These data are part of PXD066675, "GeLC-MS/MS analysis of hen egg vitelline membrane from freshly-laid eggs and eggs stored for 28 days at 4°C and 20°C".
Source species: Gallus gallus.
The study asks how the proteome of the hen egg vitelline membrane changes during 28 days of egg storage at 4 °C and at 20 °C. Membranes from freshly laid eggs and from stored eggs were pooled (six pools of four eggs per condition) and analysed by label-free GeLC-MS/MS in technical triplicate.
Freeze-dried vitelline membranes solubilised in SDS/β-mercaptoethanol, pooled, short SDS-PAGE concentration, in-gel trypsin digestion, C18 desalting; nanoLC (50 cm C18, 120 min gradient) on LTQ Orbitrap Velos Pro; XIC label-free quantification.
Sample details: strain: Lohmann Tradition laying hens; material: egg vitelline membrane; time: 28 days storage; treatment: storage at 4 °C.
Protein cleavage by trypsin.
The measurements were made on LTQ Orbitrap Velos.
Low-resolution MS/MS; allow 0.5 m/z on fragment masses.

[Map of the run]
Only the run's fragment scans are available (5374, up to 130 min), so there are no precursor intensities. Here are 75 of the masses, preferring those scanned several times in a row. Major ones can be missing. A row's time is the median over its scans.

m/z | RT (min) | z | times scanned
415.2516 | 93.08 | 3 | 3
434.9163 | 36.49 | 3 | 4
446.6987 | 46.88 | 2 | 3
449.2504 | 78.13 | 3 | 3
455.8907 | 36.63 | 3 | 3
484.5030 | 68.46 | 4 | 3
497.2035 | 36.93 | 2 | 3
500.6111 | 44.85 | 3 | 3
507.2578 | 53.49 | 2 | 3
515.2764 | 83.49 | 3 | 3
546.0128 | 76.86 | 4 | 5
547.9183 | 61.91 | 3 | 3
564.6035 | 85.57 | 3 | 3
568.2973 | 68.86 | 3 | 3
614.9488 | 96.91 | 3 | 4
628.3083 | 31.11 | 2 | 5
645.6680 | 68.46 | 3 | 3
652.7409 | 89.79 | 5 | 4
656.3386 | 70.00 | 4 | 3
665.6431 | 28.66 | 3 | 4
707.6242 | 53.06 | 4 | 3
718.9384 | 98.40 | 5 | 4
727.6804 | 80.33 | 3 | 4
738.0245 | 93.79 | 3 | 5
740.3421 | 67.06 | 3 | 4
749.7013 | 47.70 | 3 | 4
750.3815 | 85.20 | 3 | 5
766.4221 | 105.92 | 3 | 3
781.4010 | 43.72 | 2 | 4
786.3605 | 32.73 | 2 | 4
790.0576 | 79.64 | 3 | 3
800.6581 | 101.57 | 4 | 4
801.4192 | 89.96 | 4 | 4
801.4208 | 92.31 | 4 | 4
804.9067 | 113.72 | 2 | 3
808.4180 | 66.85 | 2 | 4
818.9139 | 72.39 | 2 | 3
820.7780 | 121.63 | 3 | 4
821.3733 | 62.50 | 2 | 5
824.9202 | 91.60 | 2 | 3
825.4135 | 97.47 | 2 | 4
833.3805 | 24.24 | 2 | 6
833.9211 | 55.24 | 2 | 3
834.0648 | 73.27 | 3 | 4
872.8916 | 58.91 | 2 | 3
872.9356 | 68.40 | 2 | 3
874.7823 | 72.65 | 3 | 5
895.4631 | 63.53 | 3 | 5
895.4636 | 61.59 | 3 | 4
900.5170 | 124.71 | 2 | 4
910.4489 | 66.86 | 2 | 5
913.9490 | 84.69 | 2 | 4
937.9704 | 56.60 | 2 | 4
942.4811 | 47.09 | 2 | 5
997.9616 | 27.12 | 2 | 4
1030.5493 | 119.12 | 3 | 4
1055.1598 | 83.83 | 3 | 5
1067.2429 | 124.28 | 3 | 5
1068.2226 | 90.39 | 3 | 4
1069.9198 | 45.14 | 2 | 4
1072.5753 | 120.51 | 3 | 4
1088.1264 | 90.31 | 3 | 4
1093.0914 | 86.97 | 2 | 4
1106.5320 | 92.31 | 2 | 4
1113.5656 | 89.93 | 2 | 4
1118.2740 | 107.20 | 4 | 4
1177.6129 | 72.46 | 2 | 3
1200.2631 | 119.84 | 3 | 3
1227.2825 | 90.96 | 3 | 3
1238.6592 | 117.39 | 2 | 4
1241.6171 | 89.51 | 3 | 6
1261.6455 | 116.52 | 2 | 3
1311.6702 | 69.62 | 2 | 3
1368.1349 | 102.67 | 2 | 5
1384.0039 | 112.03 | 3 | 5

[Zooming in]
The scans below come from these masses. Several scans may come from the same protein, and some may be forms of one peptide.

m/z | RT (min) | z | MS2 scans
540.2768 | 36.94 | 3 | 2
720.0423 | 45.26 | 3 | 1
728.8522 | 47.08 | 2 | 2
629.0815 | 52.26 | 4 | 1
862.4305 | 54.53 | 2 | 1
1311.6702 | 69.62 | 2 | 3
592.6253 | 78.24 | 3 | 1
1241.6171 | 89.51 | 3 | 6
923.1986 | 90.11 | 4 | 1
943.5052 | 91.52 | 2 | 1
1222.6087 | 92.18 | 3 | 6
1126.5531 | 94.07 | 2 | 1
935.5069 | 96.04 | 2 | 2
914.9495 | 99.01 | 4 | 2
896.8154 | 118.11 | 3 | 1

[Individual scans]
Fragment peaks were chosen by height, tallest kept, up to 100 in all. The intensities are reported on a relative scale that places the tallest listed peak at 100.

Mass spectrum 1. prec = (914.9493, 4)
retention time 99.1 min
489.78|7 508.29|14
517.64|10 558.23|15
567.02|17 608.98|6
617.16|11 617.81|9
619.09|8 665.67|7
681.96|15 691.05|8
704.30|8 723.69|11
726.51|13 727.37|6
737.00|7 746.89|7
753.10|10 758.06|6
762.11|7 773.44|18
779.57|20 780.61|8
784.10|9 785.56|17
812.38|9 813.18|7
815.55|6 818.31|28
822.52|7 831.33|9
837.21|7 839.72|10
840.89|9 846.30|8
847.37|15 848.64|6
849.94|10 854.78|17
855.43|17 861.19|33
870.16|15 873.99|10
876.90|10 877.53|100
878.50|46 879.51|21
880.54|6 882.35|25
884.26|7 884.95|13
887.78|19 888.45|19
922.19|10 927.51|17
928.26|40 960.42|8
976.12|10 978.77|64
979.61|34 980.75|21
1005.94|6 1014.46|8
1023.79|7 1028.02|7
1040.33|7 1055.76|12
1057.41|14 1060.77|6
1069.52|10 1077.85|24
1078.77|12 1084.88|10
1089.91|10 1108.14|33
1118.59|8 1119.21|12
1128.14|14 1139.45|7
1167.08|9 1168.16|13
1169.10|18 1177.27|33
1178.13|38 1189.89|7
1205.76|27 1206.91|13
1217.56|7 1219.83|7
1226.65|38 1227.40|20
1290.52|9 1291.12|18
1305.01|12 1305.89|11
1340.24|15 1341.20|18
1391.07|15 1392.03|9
Labelled peaks: y5 (665.67) | y7 +PD (877.53) | y8 +T (978.77) | y9 +V (1077.85) | y10 +Q (1205.76) | y11 +V (1305.01) | b11²⁺ (567.02) | b13²⁺ +TF (691.05) | b14²⁺ +A (726.51) | b15²⁺ +A (762.11) | b20²⁺ (1055.76) | b23²⁺ +GSV (1177.27) | b24²⁺ +V (1226.65) | b25³⁺ +Q (861.19) | b26²⁺ +V (1340.24) | b27²⁺ +T (1391.07) | b8 or b24³⁺ (818.31) | y7 13C (878.50) | y8 13C (979.61) | y9 13C (1078.77) | y10 13C (1206.91) | y11 13C (1305.89)
Top hit: HSSLNAAHNTVTFAAGLHEC[+47.9847]GSVVQVTPDTLIYR, 0.85

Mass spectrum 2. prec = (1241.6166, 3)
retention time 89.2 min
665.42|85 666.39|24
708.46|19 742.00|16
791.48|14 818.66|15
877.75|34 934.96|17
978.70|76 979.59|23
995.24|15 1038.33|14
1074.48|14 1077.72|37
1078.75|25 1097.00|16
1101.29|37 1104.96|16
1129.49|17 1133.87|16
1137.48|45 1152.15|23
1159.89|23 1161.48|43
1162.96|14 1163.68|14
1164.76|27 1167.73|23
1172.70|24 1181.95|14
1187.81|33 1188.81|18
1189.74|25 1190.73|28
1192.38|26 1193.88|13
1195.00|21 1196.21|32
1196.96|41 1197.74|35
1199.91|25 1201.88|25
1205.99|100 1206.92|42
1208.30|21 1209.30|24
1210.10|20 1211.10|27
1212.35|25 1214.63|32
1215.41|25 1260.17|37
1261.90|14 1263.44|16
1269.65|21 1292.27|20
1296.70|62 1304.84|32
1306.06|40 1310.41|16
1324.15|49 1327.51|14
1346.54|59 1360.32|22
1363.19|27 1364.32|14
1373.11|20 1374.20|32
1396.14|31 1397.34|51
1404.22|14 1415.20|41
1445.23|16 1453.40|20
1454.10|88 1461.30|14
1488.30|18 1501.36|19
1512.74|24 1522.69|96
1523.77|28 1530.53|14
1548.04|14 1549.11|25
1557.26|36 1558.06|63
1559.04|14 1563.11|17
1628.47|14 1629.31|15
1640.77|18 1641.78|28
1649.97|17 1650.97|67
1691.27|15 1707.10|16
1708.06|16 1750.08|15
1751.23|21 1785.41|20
Labelled peaks: y5 (665.42) | y7 +PD (877.75) | y8 +T (978.70) | y9 +V (1077.72) | y10 +Q (1205.99) | y11 +V (1304.84) | y14 +GSV (1548.04) | y19²⁺ (1101.29) | y25²⁺ (1396.14) | y26²⁺ +N (1453.40) | y28²⁺ +AH (1557.26) | y30²⁺ +NA (1649.97) | y32²⁺ +SL (1750.08) | y33³⁺ +S (1196.21) | b8 (818.66) | y5 13C (666.39) | y8 13C (979.59) | y9 13C (1078.75) | y10 13C (1206.92)
Top hit: HSSLNAAHNTVTFAAGLH[+57.0215]EC[+57.0215]GSVVQVTPDTLIYR, 0.20 or HSSLNAAHNTVTFAAGLHE[+57.0215]C[+57.0215]GSVVQVTPDTLIYR, 0.15

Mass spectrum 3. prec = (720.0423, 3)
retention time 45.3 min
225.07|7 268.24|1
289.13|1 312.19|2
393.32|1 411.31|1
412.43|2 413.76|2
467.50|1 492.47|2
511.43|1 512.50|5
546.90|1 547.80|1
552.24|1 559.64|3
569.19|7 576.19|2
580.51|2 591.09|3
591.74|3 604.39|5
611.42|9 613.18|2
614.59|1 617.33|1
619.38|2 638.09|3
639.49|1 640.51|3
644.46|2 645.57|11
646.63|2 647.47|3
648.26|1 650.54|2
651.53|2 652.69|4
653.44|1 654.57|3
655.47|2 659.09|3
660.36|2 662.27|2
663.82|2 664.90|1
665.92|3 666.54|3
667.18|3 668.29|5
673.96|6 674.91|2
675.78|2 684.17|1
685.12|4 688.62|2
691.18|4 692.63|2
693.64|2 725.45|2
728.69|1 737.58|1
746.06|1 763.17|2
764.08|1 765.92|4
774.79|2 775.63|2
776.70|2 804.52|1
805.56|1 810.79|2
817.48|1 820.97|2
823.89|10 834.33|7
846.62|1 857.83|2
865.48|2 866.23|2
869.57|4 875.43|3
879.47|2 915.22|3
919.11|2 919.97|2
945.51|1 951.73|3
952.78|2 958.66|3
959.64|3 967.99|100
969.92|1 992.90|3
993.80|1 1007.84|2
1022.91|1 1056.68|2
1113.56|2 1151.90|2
Labelled peaks: y2 +HR (312.19) | y4 +TV (512.50) | y5 +V (611.42) | y8 +QLV (951.73) | y11²⁺ +QEA (640.51) | y14²⁺ +VQC[+57.0215] (834.33) | y15²⁺ +A (869.57) | y17²⁺ +PV (967.99) | y17³⁺ (645.57) | b8 (879.47) | b11²⁺ +QEA (604.39) | b14²⁺ +QLV (774.79) | b18²⁺ (992.90) | y6-H2O (692.63) | y7 or b15²⁺ (823.89) | y8 13C (952.78)
Top hit: SHPVAVQC[+57.0215]QEAQLVVTVHR, 0.99

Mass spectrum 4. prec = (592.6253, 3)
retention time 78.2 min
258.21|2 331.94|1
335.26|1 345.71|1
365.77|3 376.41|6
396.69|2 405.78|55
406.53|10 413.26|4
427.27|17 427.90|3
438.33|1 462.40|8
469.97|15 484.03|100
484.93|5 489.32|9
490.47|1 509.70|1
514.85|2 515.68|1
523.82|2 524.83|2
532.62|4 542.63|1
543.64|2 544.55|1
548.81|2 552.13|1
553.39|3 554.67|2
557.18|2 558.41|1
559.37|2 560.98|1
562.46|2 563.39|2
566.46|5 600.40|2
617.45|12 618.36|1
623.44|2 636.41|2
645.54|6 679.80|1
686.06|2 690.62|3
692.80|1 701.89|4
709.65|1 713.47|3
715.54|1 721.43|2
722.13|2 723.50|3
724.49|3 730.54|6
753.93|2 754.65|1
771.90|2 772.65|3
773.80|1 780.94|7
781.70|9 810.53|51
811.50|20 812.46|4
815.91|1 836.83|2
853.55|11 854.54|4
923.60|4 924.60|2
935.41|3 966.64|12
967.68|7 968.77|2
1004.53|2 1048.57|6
Labelled peaks: y5 (553.39) | y6 +C[+57.0215] (713.47) | y7 +P (810.53) | y7²⁺ (405.78) | y8 +L (923.60) | y8²⁺ (462.40) | b6 (853.55) | b6²⁺ (427.27) | b7 +L (966.64) | b7²⁺ (484.03) | b8²⁺ +P (532.62) | y7 13C (811.50) | b6 13C (854.54) | y8 13C (924.60) | b7 13C (967.68)
Top hit: IRPC[+57.0215]YYLPC[+57.0215]FATSK, 0.99

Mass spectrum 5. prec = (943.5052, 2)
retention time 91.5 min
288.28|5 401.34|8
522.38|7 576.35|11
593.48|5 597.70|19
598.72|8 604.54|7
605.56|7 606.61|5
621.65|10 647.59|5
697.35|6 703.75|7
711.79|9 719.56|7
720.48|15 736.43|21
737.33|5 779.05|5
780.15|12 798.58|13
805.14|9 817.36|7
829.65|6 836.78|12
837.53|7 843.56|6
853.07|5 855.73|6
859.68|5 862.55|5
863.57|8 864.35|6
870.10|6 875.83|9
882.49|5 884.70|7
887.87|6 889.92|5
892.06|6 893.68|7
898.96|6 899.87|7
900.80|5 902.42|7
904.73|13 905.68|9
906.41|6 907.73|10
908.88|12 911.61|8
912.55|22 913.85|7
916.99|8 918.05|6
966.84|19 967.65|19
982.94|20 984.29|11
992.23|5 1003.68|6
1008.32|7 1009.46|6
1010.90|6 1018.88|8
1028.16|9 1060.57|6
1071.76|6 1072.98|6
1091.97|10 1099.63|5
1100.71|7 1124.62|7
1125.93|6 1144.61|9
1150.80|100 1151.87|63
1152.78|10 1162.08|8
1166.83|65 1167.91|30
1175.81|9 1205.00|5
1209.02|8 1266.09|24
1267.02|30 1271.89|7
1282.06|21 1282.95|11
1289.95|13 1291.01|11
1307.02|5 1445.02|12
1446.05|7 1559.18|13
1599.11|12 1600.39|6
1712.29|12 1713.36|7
Labelled peaks: y3 +IIR (401.34) | y5 +PV (597.70) | y6 +N (711.79) | y7 +S (798.58) | y9 +P[+15.9949]A (982.94) | y11 +PS (1166.83) | y12 +D (1282.06) | y13 +Y (1445.02) | y14 +N (1559.18) | y14²⁺ (780.15) | y15²⁺ +I (836.78) | b6 (720.48) | b8 +PS (904.73) | b11 +P[+15.9949]AS (1175.81) | b12 +N (1289.95) | b15 +PVI (1599.11) | b16 +I (1712.29) | b6-NH3 (703.75) | b10-NH3 (1071.76) | b12-H2O (1271.89) | y5 13C (598.72) | b8 13C (905.68) | y11 13C (1167.91) | y12 13C (1282.95) | b12 13C (1291.01) | y13 13C (1446.05) | b16 13C (1713.36)
Top hit: TLINYDPSP[+15.9949]ASNPVIIR, 0.40 or TLINYDP[+15.9949]SPASNPVIIR, 0.25

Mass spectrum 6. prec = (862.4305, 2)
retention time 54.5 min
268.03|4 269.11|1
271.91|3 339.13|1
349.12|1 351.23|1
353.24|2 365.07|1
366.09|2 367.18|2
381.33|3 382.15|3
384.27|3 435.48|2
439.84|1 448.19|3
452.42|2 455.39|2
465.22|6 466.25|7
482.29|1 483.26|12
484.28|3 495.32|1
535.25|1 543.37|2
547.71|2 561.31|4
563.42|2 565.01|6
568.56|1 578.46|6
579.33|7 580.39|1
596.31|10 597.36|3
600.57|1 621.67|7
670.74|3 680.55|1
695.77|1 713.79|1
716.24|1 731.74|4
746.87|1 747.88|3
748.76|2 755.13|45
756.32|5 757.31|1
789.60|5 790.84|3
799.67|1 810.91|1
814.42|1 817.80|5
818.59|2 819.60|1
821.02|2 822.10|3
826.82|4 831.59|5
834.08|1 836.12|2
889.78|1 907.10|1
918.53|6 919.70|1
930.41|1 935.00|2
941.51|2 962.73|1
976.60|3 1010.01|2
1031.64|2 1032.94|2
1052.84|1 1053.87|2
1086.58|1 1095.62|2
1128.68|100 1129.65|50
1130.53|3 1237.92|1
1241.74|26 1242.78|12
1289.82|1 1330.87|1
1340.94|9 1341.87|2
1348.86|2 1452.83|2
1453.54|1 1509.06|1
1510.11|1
Labelled peaks: y3 +YPR (435.48) | y7 (1031.64) | y8 +P (1128.68) | y8²⁺ (565.01) | y9 +I (1241.74) | y9²⁺ (621.67) | y10 +V (1340.94) | y12²⁺ +PA (755.13) | b4 (384.27) | b5 +V (483.26) | b6 +I (596.31) | b4-NH3 (367.18) | b5-H2O (465.22) | b5-NH3 (466.25) | b6-H2O (578.46) | b6-NH3 (579.33) | b5 13C (484.28) | b6-NH3 13C (580.39) | b6 13C (597.36) | y8 13C (1129.65) | y9 13C (1242.78) | y10 13C (1341.87)
Top hit: TNPAVIPIEC[+57.0215]H[+57.0215]YPR, 0.85

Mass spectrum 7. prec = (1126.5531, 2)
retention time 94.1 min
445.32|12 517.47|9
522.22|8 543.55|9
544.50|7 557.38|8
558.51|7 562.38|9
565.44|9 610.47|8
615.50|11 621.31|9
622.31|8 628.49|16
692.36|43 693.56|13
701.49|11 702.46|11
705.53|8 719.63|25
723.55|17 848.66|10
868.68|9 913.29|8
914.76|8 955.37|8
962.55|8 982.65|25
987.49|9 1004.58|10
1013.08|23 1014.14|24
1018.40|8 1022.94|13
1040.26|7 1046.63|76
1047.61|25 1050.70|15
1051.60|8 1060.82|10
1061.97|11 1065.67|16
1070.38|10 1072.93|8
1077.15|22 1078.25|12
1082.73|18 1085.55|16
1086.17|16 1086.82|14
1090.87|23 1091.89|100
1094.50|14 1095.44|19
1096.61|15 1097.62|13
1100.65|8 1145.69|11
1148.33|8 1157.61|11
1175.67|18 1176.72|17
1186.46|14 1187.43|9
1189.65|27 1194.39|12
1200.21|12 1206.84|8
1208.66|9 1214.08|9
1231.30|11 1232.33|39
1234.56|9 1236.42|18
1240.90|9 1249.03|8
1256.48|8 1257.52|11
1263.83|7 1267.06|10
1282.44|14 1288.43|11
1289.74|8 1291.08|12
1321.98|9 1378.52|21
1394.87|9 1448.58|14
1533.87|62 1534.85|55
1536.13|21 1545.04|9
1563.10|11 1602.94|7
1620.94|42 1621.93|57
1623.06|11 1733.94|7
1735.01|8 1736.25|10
Labelled peaks: y4 (522.22) | y5 +V (621.31) | y6 +A (692.36) | y8 +GV (848.66) | y10 +PT (1046.63) | y11 +E (1175.67) | y12 +N (1289.74) | y14 +PF (1533.87) | y15 +S (1620.94) | y16 +I (1733.94) | y18²⁺ +YQ (1013.08) | b6 (719.63) | b10 (1206.84) | y11-H2O (1157.61) | y15-H2O (1602.94) | b5-NH3 (615.50) | b6-H2O (701.49) | b10-NH3 (1189.65) | y6 13C (693.56) | y10 13C (1047.61) | y14 13C (1534.85) | y16 13C (1735.01)
Top hit: QVYQISPFNEPTGVAVM[+15.9949]EAR, 0.99

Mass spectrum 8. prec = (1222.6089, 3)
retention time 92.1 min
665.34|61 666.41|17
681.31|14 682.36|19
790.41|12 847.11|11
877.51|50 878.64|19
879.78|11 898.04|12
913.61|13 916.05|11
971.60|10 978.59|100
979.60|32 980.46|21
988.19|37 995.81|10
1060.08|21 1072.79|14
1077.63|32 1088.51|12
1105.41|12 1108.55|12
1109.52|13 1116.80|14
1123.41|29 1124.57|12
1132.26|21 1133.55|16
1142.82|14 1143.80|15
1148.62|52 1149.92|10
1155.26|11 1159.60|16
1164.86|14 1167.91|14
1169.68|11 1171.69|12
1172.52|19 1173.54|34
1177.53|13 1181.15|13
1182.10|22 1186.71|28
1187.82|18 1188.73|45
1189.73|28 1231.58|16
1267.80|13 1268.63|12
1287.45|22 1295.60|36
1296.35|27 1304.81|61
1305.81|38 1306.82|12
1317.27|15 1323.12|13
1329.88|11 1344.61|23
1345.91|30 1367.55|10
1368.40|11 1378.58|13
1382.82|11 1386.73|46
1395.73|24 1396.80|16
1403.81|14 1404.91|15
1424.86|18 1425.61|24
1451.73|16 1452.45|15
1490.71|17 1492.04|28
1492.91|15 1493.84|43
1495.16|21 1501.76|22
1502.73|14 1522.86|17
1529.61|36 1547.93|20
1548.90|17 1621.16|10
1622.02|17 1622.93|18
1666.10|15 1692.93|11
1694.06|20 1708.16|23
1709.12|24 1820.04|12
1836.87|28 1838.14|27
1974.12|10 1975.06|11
Compared with scan 1, this peptide measures about 9.04 Da heavier. The peaks in common include that scan's y5, y7, y8, y9 and y11. Shifted by that mass, divided by the ion's charge: scan 1's b20²⁺ to 1060.08, b24²⁺ to 1231.58, b26²⁺ to 1344.61.
Labelled peaks: y5 (665.34) | y7 +PD (877.51) | y8 +T (978.59) | y9 +V (1077.63) | y11 +VQ (1304.81) | y12 +V (1403.81) | y13 +S (1490.71) | y14 +G (1547.93) | y16 +EC[+57.0215] (1836.87) | y17 +H (1974.12) | y20²⁺ +AGL (1108.55) | y21²⁺ +A (1143.80) | y23²⁺ +TF (1267.80) | y24²⁺ +V (1317.27) | y26²⁺ +NT (1424.86) | b7 (681.31) | b14 (1451.73) | b15 +A (1522.86) | b17 +GL (1692.93) | b17²⁺ (847.11) | b20²⁺ +HEC[+57.0215] (1060.08) | b21²⁺ +G (1088.51) | b22²⁺ +S (1132.26) | b24²⁺ +VV (1231.58) | b25²⁺ +Q (1295.60) | b26²⁺ +V (1344.61) | b16²⁺ or a8 (790.41) | y19²⁺ or b31³⁺ (1072.79) | y5 13C (666.41) | y7 13C (878.64) | y8 13C (979.60) | y11 13C (1305.81) | y12 13C (1404.91) | y14 13C (1548.90) | y17 13C (1975.06)
Top hit: HSSLNAAHNTVTFAAGLHEC[+57.0215]GSVVQVTPDTLIYR, 0.99

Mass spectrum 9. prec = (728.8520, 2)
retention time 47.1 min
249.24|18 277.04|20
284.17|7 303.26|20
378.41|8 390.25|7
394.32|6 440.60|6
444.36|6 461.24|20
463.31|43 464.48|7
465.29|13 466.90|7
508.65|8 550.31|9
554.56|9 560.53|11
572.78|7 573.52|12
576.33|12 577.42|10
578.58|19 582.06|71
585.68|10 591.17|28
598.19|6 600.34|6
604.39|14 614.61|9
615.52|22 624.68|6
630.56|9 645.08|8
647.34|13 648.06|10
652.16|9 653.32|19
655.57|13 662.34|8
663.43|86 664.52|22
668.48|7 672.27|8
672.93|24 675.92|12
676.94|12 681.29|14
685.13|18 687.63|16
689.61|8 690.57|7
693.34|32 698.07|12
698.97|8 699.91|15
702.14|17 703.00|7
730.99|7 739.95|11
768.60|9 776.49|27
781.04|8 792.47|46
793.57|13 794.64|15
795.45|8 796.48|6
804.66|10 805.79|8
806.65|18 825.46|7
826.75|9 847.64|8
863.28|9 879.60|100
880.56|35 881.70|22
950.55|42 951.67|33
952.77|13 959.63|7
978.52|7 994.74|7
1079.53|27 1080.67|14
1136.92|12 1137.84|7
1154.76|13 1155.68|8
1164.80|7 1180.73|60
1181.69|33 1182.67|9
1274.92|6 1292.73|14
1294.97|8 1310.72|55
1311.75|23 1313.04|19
Labelled peaks: y3 +GVK (303.26) | y4 +C[+57.0215] (463.31) | y5 +L (576.33) | y6 +S (663.43) | y7 +E (792.47) | y8 +S (879.60) | y9 +A (950.55) | y10 +E (1079.53) | y11 +T (1180.73) | b3 +IYT (378.41) | b12 (1310.72) | y9-H2O²⁺ (466.90) | b6-H2O (647.34) | b7-H2O (776.49) | b12-H2O (1292.73) | a2 (249.24) | a5 (550.31) | y4 13C (464.48) | y6 13C (664.52) | y7 13C (793.57) | y8 13C (880.56) | y10 13C (1080.67) | y11 13C (1181.69) | b12 13C (1311.75)
Top hit: IYTEASESLC[+57.0215]GVK, 0.99

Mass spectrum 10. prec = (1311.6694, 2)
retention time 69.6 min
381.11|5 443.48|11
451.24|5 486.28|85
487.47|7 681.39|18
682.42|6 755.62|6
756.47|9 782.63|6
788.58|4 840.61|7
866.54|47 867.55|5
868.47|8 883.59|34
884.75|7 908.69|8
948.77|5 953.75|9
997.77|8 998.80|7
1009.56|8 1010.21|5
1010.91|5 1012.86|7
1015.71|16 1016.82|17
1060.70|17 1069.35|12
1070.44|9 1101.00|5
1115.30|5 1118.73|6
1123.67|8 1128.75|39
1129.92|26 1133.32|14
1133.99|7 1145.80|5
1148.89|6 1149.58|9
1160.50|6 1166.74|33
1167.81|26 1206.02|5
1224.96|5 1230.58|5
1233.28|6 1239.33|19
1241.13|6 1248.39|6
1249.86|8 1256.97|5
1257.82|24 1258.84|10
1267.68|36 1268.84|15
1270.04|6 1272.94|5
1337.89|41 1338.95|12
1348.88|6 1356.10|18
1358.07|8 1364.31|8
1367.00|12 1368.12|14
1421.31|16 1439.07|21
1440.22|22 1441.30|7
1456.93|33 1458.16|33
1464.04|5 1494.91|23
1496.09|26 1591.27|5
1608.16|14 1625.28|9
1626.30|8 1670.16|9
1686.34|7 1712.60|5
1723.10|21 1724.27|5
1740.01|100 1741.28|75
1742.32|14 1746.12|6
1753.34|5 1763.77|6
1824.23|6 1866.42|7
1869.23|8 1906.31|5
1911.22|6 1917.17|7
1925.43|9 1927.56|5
Labelled peaks: y4 (486.28) | y7 +GPD (755.62) | y8 +Q (883.59) | y11 +PAD (1166.74) | y12 +T (1267.68) | y13 +V (1367.00) | y14 +K (1494.91) | y15 +L (1608.16) | b8 (1015.71) | b9 +L (1128.75) | b10 +K (1256.97) | b11 +V (1356.10) | b12 +T (1456.93) | b14 +PA (1625.28) | b15 +D (1740.01) | y6-NH3 (681.39) | y8-NH3 (866.54) | y11-NH3 (1149.58) | y12-H2O (1249.86) | y13-H2O (1348.88) | b8-H2O (997.77) | b11-H2O (1337.89) | b12-H2O (1439.07) | b15-NH3 (1723.10) | b19²⁺ or y10 (1069.35) | y6-NH3 13C (682.42) | y8-NH3 13C (867.55) | y8 13C (884.75) | b9 13C (1129.92) | y11 13C (1167.81) | y12 13C (1268.84) | b12-H2O 13C (1440.22) | y14 13C (1496.09) | b14 13C (1626.30) | b15-NH3 13C (1724.27)
Top hit: NLIYITC[+57.0215]HLKVTPADQGPDPQNK, 0.99

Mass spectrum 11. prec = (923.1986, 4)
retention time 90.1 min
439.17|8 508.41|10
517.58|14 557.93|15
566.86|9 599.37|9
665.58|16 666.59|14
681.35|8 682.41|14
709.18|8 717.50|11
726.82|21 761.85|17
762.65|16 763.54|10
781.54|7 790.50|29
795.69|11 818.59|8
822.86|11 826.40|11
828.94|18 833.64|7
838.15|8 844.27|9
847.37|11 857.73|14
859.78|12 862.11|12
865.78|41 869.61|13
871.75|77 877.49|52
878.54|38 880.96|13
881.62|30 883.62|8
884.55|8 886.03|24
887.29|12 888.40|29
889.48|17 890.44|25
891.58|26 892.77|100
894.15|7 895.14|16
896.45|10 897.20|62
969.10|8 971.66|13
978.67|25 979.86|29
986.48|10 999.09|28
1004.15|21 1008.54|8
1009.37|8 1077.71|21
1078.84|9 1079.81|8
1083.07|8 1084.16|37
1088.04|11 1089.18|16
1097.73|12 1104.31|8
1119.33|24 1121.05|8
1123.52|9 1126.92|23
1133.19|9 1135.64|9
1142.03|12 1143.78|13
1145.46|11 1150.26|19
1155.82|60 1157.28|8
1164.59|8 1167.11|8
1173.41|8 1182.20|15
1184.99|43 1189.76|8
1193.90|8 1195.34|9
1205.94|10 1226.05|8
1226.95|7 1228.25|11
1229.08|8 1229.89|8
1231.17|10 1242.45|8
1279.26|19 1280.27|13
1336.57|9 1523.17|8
Labelled peaks: no ion series assigned
Top hit: no confident match

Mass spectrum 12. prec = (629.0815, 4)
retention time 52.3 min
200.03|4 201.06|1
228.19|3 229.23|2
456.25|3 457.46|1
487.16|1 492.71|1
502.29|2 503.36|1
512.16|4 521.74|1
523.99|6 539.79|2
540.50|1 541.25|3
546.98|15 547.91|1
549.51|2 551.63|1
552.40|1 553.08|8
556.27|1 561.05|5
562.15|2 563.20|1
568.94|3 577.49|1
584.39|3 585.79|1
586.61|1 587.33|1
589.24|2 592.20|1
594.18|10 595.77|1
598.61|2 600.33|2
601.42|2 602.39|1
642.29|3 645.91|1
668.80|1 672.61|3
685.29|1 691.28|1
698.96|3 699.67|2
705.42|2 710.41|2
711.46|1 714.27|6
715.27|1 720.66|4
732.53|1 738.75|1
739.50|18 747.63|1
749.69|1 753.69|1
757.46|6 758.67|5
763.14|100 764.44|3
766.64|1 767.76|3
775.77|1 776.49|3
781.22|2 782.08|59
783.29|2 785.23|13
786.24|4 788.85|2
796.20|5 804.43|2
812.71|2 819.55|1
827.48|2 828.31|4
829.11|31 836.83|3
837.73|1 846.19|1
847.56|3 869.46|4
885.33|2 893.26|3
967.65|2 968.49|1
Labelled peaks: y12²⁺ (720.66) | y15²⁺ +AVQ (869.46) | y20³⁺ (739.50) | y21³⁺ +A (763.14) | b2 +[+57.0215]-AV (228.19) | b8 (776.49) | b9 +A (847.56) | b15²⁺ (782.08) | y5-NH3 (594.18)
Top hit: [+57.0215]-AVAGSHPVAVQC[+57.0215]QEAQLVVTVHR, 0.70 or AVAGSH[+57.0215]PVAVQC[+57.0215]QEAQLVVTVHR, 0.15

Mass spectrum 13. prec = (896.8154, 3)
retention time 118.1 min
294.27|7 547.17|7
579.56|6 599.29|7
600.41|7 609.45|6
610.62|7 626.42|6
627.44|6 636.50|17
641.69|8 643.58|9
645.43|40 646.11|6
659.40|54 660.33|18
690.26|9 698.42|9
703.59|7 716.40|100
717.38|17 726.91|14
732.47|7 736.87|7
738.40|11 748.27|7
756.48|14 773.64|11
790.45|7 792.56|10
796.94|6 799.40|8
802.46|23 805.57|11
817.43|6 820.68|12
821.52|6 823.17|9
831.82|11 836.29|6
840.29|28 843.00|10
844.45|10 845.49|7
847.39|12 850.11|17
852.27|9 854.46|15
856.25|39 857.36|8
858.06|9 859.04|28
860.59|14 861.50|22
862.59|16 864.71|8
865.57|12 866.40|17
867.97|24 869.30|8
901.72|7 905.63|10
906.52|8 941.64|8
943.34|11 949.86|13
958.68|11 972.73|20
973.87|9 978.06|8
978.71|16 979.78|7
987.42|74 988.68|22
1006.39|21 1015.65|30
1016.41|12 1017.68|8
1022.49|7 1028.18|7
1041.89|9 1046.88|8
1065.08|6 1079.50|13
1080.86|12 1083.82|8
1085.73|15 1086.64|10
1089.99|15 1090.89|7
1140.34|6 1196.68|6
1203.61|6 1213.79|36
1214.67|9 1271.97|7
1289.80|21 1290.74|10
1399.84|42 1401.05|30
Labelled peaks: y6 (659.40) | y7 +G (716.40) | y10 +TVY (1079.50) | y12 +PL (1289.80) | y12²⁺ (645.43) | y14²⁺ +GE (738.40) | y15²⁺ +Q (802.46) | y16²⁺ +L (859.04) | y18²⁺ +QA (958.68) | b7 (773.64) | b8 +Q (901.72) | b9 +A (972.73) | b10 +L (1085.73) | b11 +Q (1213.79) | b13 +GE (1399.84) | b15²⁺ +PL (805.57) | b16²⁺ +T (856.25) | b17²⁺ +V (905.63) | b18²⁺ +Y (987.42) | y7-H2O (698.42) | y8-H2O (861.50) | b7-NH3 (756.48) | b11-NH3 (1196.68) | b21-H2O²⁺ (1083.82) | y6 13C (660.33) | y7 13C (717.38) | b9 13C (973.87) | b10 13C (1086.64) | b11 13C (1214.67) | y12 13C (1290.74)
Top hit: VVSNFILQALQGEPLTVYGPGTQTR, 0.99

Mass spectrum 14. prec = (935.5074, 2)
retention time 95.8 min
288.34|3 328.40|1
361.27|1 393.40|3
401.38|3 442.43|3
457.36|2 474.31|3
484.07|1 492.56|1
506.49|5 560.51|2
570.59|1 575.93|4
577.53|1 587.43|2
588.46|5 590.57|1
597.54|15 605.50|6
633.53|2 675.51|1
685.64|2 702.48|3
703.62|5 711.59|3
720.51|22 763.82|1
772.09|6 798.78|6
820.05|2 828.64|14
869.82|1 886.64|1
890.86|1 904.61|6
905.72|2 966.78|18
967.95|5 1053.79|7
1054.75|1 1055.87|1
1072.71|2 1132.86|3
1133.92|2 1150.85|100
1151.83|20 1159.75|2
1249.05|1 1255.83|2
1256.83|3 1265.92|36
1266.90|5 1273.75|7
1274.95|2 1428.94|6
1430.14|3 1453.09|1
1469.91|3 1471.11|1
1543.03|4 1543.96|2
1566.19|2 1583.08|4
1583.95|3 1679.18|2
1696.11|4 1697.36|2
Labelled peaks: y2 +IR (288.34) | y3 +I (401.38) | y5 +PV (597.54) | y6 +N (711.59) | y7 +S (798.78) | y9 +PA (966.78) | y10 +S (1053.79) | y11 +P (1150.85) | y11²⁺ (575.93) | y12 +D (1265.92) | y12²⁺ (633.53) | y13 +Y (1428.94) | y14 +N (1543.03) | y14²⁺ (772.09) | y15²⁺ +I (828.64) | b3 +TLI (328.40) | b4 +N (442.43) | b5 +Y (605.50) | b6 +D (720.51) | b8 +PS (904.61) | b10 +PA (1072.71) | b11 +S (1159.75) | b12 +N (1273.75) | b14 +PV (1469.91) | b15 +I (1583.08) | b16 +I (1696.11) | y11-H2O (1132.86) | b5-NH3 (588.46) | b6-H2O (702.48) | b6-NH3 (703.62) | b8-H2O (886.64) | b12-NH3 (1256.83) | b16-NH3 (1679.18) | b8 13C (905.72) | y9 13C (967.95) | y11-H2O 13C (1133.92) | y11 13C (1151.83) | y12 13C (1266.90) | b14 13C (1471.11) | y14 13C (1543.96) | b15 13C (1583.95)
Top hit: TLINYDPSPASNPVIIR, 0.99

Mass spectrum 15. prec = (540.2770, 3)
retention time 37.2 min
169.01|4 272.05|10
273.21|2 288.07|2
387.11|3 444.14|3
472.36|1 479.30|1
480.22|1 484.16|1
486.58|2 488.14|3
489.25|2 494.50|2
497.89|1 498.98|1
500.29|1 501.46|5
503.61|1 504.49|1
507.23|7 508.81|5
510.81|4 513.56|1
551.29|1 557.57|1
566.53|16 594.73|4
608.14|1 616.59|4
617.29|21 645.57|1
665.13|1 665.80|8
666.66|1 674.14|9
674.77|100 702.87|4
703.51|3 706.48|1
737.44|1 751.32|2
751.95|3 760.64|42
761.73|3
Labelled peaks: y2 +PR (272.05) | y10²⁺ (566.53) | y11²⁺ +T (617.29) | y12²⁺ +D[+57.0215] (702.87) | y13²⁺ +D (760.64) | b3 +VDD[+57.0215] (387.11) | b4 +T (488.14) | b12²⁺ (674.77)
Top hit: VDD[+57.0215]TSSAFITPRPR, 0.45 or VD[+57.0215]DTSSAFITPRPR, 0.25

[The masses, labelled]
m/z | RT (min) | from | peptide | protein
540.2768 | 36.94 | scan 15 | VDD[+57.0215]TSSAFITPRPR (only a guess) | ZP3, if the peptide is right
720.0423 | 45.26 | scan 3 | SHPVAVQC[+57.0215]QEAQLVVTVHR | ZP3
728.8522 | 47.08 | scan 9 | IYTEASESLC[+57.0215]GVK | TIMP3
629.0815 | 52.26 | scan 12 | [+57.0215]-AVAGSHPVAVQC[+57.0215]QEAQLVVTVHR (site uncertain) | ZP3
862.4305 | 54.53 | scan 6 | TNPAVIPIEC[+57.0215]H[+57.0215]YPR | ZP3
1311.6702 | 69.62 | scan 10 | NLIYITC[+57.0215]HLKVTPADQGPDPQNK | ZP3
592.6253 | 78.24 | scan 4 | IRPC[+57.0215]YYLPC[+57.0215]FATSK | TIMP3
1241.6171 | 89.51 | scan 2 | HSSLNAAHNTVTFAAGLH[+57.0215]EC[+57.0215]GSVVQVTPDTLIYR (only a guess) | ZP3, if the peptide is right
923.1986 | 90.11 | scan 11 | no label | -
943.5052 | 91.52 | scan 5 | TLINYDPSP[+15.9949]ASNPVIIR (only a guess) | ZP3, if the peptide is right
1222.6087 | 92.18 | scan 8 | HSSLNAAHNTVTFAAGLHEC[+57.0215]GSVVQVTPDTLIYR | ZP3
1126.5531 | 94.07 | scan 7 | QVYQISPFNEPTGVAVM[+15.9949]EAR | VTG2
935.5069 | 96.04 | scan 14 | TLINYDPSPASNPVIIR | ZP3
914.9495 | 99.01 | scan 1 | HSSLNAAHNTVTFAAGLHEC[+47.9847]GSVVQVTPDTLIYR | ZP3
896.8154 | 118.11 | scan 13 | VVSNFILQALQGEPLTVYGPGTQTR | UXS1

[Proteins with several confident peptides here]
- Scans 1, 3, 6, 8, 10, 12 and 14: 6 peptides of Zona pellucida sperm-binding protein 3 (ZP3, P79762). These scans cover residues 47-69, 92-156 and 289-311 of its 437 residues. Scans 2, 5 and 15 may belong here too.
- Scans 4 and 9: 2 peptides of Metalloproteinase inhibitor 3 (TIMP3, P26652). These scans cover residues 83-95 and 148-161 of its 212 residues.